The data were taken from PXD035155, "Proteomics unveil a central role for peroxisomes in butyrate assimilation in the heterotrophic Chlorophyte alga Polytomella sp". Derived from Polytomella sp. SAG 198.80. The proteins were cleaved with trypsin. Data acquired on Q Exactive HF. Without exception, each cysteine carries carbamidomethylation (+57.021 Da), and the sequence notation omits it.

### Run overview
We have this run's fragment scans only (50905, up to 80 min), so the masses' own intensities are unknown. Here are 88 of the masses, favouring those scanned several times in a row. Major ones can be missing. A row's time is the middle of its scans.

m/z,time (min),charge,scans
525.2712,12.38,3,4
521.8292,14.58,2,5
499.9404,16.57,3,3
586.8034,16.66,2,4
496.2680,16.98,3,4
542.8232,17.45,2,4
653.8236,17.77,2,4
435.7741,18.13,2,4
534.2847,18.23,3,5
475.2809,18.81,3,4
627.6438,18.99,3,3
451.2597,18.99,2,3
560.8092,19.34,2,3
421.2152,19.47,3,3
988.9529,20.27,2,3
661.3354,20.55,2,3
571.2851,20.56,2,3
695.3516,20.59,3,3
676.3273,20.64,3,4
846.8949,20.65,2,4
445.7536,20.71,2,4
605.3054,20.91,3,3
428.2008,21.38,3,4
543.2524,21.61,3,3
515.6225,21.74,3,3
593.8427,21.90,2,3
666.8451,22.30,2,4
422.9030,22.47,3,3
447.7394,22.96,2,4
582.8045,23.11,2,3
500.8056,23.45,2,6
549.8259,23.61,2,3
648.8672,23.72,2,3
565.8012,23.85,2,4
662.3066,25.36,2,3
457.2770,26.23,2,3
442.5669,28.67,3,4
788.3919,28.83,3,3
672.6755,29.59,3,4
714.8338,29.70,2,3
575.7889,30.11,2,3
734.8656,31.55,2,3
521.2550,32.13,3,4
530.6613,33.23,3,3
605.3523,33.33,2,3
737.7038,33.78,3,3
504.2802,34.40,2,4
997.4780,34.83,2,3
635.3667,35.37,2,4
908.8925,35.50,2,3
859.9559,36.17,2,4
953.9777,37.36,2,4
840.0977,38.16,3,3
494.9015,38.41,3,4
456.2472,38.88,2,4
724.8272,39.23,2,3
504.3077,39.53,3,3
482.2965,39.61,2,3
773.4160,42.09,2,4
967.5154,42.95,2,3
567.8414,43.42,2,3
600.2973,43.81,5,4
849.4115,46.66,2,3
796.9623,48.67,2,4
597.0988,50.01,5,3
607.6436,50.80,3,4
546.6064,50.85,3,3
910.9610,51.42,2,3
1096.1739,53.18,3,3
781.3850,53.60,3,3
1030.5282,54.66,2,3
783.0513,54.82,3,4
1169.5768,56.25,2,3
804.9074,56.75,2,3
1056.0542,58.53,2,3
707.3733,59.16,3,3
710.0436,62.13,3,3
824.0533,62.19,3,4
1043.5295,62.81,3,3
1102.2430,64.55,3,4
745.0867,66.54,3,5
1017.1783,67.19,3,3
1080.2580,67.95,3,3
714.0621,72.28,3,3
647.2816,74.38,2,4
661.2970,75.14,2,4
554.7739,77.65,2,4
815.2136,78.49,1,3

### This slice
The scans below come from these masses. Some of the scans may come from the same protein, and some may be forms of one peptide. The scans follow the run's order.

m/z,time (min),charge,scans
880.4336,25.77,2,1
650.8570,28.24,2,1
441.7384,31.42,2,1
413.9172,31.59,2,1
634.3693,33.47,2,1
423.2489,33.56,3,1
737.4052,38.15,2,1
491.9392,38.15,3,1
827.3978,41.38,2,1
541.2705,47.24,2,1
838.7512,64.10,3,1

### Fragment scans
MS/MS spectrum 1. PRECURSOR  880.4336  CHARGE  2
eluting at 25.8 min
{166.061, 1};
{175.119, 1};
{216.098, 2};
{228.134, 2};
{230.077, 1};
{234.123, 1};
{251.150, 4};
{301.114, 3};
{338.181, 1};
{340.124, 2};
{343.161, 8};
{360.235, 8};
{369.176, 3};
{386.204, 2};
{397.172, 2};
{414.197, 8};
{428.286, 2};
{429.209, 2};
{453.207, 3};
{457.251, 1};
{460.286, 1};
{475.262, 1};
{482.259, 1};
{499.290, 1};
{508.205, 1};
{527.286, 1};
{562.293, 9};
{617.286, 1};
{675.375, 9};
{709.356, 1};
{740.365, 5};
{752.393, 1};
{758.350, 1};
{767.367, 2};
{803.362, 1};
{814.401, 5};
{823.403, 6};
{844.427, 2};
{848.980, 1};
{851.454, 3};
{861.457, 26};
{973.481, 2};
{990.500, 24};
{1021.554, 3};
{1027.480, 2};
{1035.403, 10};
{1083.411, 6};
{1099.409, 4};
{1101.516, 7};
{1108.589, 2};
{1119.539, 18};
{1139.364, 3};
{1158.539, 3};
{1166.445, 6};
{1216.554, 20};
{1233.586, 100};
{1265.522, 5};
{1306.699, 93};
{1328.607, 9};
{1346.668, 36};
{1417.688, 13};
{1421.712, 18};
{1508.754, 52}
First choice: LNDAINEEWLSDKGR
Confidence: 0.99
Source protein: 4Fe-4S Mo/W bis-MGD-type domain-containing protein (PPAR00522_LOCUS2517, A0A7S0YAQ0, Polytomella parva)
Peaks accounted for: y1 175.119; y3 360.235; y4 475.262; y5 562.293; y6 675.375; y7 861.457; y8 990.500; y9 1119.539; y10 1233.586; y11 1346.668; y12(2+) 709.356; b2 228.134; b3 343.161; b4 414.197; b5 527.286; y4-H2O 457.251; y7-NH3 844.427; y8-NH3 973.481; y10-NH3 1216.554; y13-NH3(2+) 758.350; b4-NH3 397.172; a4 386.204; a5 499.290; internal-ND 230.077; internal-NDA 301.114

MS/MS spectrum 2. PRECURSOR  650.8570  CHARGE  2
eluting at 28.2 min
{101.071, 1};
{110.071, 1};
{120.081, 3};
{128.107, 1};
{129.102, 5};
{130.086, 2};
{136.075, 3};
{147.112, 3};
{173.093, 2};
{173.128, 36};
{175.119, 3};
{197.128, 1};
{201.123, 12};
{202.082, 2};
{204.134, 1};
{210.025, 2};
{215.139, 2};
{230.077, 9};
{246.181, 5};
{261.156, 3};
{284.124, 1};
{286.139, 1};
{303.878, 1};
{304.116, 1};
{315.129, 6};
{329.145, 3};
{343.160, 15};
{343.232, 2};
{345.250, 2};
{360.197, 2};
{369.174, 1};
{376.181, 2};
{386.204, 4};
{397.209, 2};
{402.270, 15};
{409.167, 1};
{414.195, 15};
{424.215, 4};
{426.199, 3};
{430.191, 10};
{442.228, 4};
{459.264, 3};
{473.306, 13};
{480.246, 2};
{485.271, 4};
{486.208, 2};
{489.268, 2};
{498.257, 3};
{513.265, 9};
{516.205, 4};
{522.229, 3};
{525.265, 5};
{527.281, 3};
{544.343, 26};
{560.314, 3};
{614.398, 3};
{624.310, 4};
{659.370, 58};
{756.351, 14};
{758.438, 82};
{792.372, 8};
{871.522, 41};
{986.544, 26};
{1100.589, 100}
First choice: TVNDLVDAAGVVK
Confidence: 0.99
Source protein: 4Fe-4S Mo/W bis-MGD-type domain-containing protein (PPAR00522_LOCUS2517, A0A7S0YAQ0, Polytomella parva)
Peaks accounted for: y1 147.112; y2 246.181; y3 345.250; y4 402.270; y5 473.306; y6 544.343; y7 659.370; y8 758.438; y9 871.522; y10 986.544; y11 1100.589; b2 201.123; b4 430.191; y1-H2O 129.102; y1-NH3 130.086; b5-H2O 525.265; a2 173.128; internal-ND-CO 202.082; internal-ND 230.077; internal-VDA 286.139; internal-DAAG 315.129; internal-VND 329.145; internal-NDL 343.160; internal-VNDL 442.228

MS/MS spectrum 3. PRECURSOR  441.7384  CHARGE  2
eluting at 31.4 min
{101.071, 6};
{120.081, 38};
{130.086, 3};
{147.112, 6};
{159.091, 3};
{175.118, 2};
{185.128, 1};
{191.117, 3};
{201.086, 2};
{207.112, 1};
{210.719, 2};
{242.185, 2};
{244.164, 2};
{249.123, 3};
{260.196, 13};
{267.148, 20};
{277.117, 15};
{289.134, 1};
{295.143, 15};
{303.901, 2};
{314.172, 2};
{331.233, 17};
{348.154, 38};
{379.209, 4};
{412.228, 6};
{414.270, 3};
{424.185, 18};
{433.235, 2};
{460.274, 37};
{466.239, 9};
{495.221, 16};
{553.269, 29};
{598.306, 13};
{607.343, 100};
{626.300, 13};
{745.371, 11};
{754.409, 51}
First choice: GAFFEALK
Confidence: 0.98
Source protein: 4Fe-4S Mo/W bis-MGD-type domain-containing protein (PPAR00522_LOCUS2517, A0A7S0YAQ0, Polytomella parva)
Peaks accounted for: y1 147.112; y2 260.196; y3 331.233; y4 460.274; y5 607.343; y6 754.409; y1-NH3 130.086; y2-H2O 242.185; a2 101.071; internal-AL 185.128; internal-EA 201.086; internal-FE-CO 249.123; internal-FF-CO 267.148; internal-FE 277.117; internal-FF 295.143; internal-EAL 314.172; internal-FEA 348.154; internal-FFE 424.185; internal-AFFE 495.221; Imm-F 120.081
Probable co-eluting peptide: RGPEWFSSFGR, charge 3, m/z 442.55; its peaks: y1 175.118; y3 379.209; y4 466.239; y5 553.269; b5 626.300

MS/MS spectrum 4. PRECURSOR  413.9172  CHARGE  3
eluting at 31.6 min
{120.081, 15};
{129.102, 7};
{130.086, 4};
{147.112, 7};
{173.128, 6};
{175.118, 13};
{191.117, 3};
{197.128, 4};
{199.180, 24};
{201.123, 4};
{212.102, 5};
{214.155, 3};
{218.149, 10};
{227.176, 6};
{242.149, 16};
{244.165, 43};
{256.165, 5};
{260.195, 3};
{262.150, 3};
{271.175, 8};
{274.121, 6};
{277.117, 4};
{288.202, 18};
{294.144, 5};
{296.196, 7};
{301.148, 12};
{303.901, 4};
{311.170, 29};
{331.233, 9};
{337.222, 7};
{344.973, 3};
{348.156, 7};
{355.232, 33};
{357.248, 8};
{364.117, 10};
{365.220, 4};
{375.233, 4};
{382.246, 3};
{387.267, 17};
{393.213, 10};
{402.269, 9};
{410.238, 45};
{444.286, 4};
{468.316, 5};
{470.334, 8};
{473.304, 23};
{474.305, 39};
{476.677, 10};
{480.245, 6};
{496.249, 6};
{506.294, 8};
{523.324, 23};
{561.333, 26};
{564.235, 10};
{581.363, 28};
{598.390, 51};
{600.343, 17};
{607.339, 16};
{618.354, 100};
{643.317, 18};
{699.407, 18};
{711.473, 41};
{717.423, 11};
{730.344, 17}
First choice: NPVVIVGSSVLR
Confidence: 0.99
Source protein: 4Fe-4S Mo/W bis-MGD-type domain-containing protein (PPAR00522_LOCUS2517, A0A7S0YAQ0, Polytomella parva)
Peaks accounted for: y1 175.118; y2 288.202; y3 387.267; y4 474.305; y5 561.333; y6 618.354; y7 717.423; b2 212.102; b3 311.170; b4 410.238; b5 523.324; y2-NH3 271.175; y6-H2O 600.343; y7-H2O 699.407; b3-NH3 294.144; b4-NH3 393.213; b5-NH3 506.294; a4 382.246; internal-PV 197.128; internal-PVV 296.196

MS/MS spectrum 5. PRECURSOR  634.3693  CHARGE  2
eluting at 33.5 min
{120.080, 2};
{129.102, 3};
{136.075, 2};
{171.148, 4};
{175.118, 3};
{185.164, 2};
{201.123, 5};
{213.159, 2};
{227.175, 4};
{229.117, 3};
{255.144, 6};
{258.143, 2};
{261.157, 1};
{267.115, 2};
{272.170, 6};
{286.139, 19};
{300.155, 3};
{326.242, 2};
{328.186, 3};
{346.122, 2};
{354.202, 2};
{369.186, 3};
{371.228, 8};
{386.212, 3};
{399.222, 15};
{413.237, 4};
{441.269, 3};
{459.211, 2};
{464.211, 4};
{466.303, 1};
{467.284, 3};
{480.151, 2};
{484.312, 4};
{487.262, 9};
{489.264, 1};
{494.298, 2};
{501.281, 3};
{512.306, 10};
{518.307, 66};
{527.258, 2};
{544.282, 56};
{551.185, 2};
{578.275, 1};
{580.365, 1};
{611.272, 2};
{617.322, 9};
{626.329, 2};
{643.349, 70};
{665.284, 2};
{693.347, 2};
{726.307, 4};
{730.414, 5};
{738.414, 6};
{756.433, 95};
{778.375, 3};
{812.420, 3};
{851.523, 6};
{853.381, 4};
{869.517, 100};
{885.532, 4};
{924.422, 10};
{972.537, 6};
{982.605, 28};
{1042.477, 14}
First choice: ADVILLVGTNPR
Confidence: 0.99
Source protein: 4Fe-4S Mo/W bis-MGD-type domain-containing protein (PPAR00522_LOCUS2517, A0A7S0YAQ0, Polytomella parva)
Peaks accounted for: y1 175.118; y2 272.170; y3 386.212; y4 487.262; y5 544.282; y6 643.349; y7 756.433; y8 869.517; y9 982.605; b3 286.139; b4 399.222; b5 512.306; y2-NH3 255.144; y3-NH3 369.186; y5-NH3 527.258; y6-NH3 626.329; b5-H2O 494.298; a3 258.143; a4 371.228; a5 484.312; internal-VI-CO 185.164; internal-VI 213.159; internal-IL 227.175; internal-VIL 326.242; internal-DVI 328.186; internal-DVIL 441.269

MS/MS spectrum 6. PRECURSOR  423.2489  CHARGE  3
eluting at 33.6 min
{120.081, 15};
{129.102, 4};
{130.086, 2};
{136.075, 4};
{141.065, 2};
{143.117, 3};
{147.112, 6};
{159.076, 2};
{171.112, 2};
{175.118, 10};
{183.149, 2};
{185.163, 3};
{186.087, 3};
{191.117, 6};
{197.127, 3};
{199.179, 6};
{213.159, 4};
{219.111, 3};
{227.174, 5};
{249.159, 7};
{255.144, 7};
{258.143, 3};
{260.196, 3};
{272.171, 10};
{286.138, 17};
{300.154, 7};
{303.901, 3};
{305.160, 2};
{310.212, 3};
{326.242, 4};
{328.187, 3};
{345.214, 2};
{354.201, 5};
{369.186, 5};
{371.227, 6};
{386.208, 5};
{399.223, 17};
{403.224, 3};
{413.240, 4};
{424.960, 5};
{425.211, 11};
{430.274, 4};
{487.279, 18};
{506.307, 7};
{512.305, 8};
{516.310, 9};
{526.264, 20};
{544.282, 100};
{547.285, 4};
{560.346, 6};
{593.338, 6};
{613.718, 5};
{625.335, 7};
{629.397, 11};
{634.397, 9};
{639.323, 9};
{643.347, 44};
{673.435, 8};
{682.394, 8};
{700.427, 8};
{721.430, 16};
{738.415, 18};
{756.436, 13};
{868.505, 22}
The same neutral mass as scan 5, at another charge and at about the same time. The peaks in common include that scan's b3, b4, b5, y1, y2, y5, y6 and y7.
First choice: ADVILLVGTNPR
Confidence: 0.99
Source protein: 4Fe-4S Mo/W bis-MGD-type domain-containing protein (PPAR00522_LOCUS2517, A0A7S0YAQ0, Polytomella parva)
Peaks accounted for: y1 175.118; y2 272.171; y5 544.282; y6 643.347; y7 756.436; b3 286.138; b4 399.223; b5 512.305; y2-NH3 255.144; y3-NH3 369.186; y6-H2O 625.335; a2 159.076; a3 258.143; a4 371.227; internal-VI-CO 185.163; internal-IL-CO 199.179; internal-VI 213.159; internal-IL 227.174; internal-VIL 326.242; internal-DVI 328.187

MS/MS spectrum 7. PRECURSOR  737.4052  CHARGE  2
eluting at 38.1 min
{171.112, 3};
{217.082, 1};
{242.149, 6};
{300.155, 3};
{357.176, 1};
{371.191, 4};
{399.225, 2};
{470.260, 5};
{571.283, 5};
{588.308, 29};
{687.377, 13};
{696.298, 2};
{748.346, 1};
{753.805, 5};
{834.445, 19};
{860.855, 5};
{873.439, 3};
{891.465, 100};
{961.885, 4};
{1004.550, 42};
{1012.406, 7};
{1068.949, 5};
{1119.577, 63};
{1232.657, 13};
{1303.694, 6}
First choice: VAALDIGFVPSASAR
Confidence: 0.99
Source protein: 4Fe-4S Mo/W bis-MGD-type domain-containing protein (PPAR00522_LOCUS2517, A0A7S0YAQ0, Polytomella parva)
Peaks accounted for: y6 588.308; y7 687.377; y8 834.445; y9 891.465; y10 1004.550; y11 1119.577; y12 1232.657; y13 1303.694; b2 171.112; b3 242.149; b5 470.260; y6-NH3 571.283; internal-ALD 300.155; internal-AALD 371.191; internal-LDIG 399.225

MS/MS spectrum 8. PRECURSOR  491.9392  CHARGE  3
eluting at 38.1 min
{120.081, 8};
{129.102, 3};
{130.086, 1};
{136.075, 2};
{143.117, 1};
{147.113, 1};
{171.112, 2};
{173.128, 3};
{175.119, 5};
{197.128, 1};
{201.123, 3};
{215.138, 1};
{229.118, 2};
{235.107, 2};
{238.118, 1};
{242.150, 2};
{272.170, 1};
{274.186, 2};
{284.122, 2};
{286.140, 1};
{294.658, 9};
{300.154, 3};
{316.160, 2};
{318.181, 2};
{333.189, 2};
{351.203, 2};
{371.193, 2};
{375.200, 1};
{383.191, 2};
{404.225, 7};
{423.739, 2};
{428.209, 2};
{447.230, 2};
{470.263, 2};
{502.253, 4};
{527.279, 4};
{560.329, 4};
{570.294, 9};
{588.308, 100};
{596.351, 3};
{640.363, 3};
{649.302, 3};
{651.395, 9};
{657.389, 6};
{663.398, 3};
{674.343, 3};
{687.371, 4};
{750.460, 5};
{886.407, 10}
Same neutral mass as scan 7, at another charge and at about the same time. Recurring here: that scan's b2, b3, b5, y6 and y7.
First choice: VAALDIGFVPSASAR
Confidence: 0.99
Source protein: 4Fe-4S Mo/W bis-MGD-type domain-containing protein (PPAR00522_LOCUS2517, A0A7S0YAQ0, Polytomella parva)
Peaks accounted for: y1 175.119; y3 333.189; y4 404.225; y6 588.308; y6(2+) 294.658; y7 687.371; b2 171.112; b3 242.150; b5 470.263; b7 640.363; y3-NH3 316.160; y6-H2O 570.294; y6-NH3(2+) 286.140; a2 143.117; internal-VP 197.128; internal-LD-CO 201.123; internal-LD 229.118; internal-ALD 300.154; internal-IGF 318.181; internal-AALD 371.193; Imm-F 120.081

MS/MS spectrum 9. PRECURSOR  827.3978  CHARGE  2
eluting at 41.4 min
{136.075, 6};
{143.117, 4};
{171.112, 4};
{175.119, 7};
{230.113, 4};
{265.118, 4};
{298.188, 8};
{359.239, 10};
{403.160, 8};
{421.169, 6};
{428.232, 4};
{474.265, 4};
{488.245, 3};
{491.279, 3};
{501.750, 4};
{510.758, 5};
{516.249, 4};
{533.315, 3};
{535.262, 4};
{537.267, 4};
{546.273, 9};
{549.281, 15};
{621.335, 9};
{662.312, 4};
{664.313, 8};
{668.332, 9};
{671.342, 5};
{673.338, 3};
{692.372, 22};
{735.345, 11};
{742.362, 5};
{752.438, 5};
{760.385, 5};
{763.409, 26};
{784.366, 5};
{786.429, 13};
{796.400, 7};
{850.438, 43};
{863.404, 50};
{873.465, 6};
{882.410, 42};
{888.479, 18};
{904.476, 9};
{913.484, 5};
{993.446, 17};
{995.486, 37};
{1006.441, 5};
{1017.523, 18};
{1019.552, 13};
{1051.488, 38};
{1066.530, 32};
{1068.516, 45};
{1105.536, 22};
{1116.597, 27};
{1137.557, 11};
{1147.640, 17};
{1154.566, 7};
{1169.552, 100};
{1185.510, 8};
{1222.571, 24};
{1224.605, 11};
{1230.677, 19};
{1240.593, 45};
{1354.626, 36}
First choice: GLENATW[+31.9898]SAAFDAIR
Confidence: 0.90
Source protein: 4Fe-4S Mo/W bis-MGD-type domain-containing protein (PPAR00522_LOCUS2517, A0A7S0YAQ0, Polytomella parva)
Peaks accounted for: y1 175.119; y3 359.239; y4 474.265; y5 621.335; y6 692.372; y7 763.409; y8 850.438; y9 1068.516; y10 1169.552; y11 1240.593; y12 1354.626; b2 171.112; y9-NH3 1051.488; y11-H2O 1222.571; a2 143.117; internal-SAA 230.113

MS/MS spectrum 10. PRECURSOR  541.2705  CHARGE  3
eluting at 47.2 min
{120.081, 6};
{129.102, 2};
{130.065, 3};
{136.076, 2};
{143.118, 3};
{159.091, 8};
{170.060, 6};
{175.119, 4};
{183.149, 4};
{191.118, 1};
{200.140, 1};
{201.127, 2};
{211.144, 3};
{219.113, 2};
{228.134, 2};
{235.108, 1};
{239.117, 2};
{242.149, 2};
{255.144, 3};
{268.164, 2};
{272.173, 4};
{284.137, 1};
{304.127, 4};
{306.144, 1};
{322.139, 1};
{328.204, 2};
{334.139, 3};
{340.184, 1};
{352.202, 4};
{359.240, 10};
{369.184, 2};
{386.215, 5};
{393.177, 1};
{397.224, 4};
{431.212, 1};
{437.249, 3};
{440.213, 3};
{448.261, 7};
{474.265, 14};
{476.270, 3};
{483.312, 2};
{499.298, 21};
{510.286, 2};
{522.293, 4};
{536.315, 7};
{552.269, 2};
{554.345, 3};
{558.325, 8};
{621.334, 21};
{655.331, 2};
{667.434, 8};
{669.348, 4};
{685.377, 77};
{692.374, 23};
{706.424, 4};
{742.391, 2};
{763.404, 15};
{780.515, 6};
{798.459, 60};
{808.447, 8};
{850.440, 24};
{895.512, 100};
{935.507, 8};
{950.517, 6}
Against scan 9, this peptide measures about 31.99 Da lighter. Recurring here: that scan's y1, y3, y4, y5, y6, y7 and y8.
First choice: GLENATWSAAFDAIR
Confidence: 0.99
Source protein: 4Fe-4S Mo/W bis-MGD-type domain-containing protein (PPAR00522_LOCUS2517, A0A7S0YAQ0, Polytomella parva)
Peaks accounted for: y1 175.119; y3 359.240; y4 474.265; y5 621.334; y6 692.374; y7 763.404; y8 850.440; a2 143.118; internal-AFD 334.139; Imm-F 120.081; Imm-W 159.091

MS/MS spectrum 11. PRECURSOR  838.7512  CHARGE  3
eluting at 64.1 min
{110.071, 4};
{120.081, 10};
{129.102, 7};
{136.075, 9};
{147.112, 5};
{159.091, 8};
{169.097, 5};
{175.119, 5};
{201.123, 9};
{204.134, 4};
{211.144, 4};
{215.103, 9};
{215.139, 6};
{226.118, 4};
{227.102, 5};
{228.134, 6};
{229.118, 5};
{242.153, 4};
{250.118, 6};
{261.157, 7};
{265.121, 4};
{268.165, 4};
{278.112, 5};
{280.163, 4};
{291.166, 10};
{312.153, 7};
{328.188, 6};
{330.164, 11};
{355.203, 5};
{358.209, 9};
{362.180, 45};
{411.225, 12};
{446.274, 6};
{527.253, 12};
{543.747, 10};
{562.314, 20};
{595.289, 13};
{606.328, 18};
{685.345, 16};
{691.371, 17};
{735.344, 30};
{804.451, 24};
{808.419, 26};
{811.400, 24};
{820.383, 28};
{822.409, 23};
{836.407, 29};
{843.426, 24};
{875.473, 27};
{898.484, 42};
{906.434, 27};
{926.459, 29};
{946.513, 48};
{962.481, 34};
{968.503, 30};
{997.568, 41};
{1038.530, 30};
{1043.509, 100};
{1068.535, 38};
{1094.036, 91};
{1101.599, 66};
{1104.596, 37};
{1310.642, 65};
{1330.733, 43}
First choice: VDLTYAYQHLGADVAALESLASGK with a sodium ion in place of a proton (+21.982 Da) (unlocalised)
Confidence: 0.90
Source protein: 4Fe-4S Mo/W bis-MGD-type domain-containing protein (PPAR00522_LOCUS2517, A0A7S0YAQ0, Polytomella parva)
Peaks accounted for: y1 147.112; y2 204.134; y3 291.166; y6 562.314; y7 691.371; y8 804.451; y9 875.473; y10 946.513; y14 1310.642; y18(2+) 926.459; y20(2+) 1043.509; y21(2+) 1094.036; b2 215.103; b3 328.188; b13(2+) 735.344; b15(2+) 820.383; y1-H2O 129.102; y17-NH3(2+) 836.407; b4-H2O 411.225; b15-H2O(2+) 811.400; b20-NH3(2+) 1068.535; internal-SL 201.123; internal-LT 215.139; internal-DL 229.118; internal-DLT-H2O 312.153; internal-DLT 330.164; Imm-H 110.071; Imm-Y 136.075

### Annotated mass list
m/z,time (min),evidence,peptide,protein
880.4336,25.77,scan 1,LNDAINEEWLSDKGR,4Fe-4S Mo/W bis-MGD-type domain-containing protein (A0A7S0YAQ0)
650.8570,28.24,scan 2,TVNDLVDAAGVVK,4Fe-4S Mo/W bis-MGD-type domain-containing protein (A0A7S0YAQ0)
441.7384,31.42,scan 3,GAFFEALK,4Fe-4S Mo/W bis-MGD-type domain-containing protein (A0A7S0YAQ0)
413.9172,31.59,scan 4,NPVVIVGSSVLR,4Fe-4S Mo/W bis-MGD-type domain-containing protein (A0A7S0YAQ0)
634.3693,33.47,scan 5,ADVILLVGTNPR,4Fe-4S Mo/W bis-MGD-type domain-containing protein (A0A7S0YAQ0)
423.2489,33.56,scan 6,ADVILLVGTNPR,4Fe-4S Mo/W bis-MGD-type domain-containing protein (A0A7S0YAQ0)
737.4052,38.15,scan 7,VAALDIGFVPSASAR,4Fe-4S Mo/W bis-MGD-type domain-containing protein (A0A7S0YAQ0)
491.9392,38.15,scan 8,VAALDIGFVPSASAR,4Fe-4S Mo/W bis-MGD-type domain-containing protein (A0A7S0YAQ0)
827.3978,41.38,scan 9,GLENATW[+31.9898]SAAFDAIR,4Fe-4S Mo/W bis-MGD-type domain-containing protein (A0A7S0YAQ0)
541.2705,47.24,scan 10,GLENATWSAAFDAIR,4Fe-4S Mo/W bis-MGD-type domain-containing protein (A0A7S0YAQ0)
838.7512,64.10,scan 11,"VDLTYAYQHLGADVAALESLASGK and a sodium ion in place of a proton (+21.982 Da), position not fixed by the fragments",4Fe-4S Mo/W bis-MGD-type domain-containing protein (A0A7S0YAQ0)

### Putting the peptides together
- Scans 1, 2, 3, 4, 5, 6, 7, 8, 9, 10 and 11: 8 peptides of 4Fe-4S Mo/W bis-MGD-type domain-containing protein (PPAR00522_LOCUS2517, A0A7S0YAQ0, Polytomella parva). These scans cover residues 14-28, 49-63, 131-142, 169-200, 204-215, 225-237 and 253-267 of its 445 residues.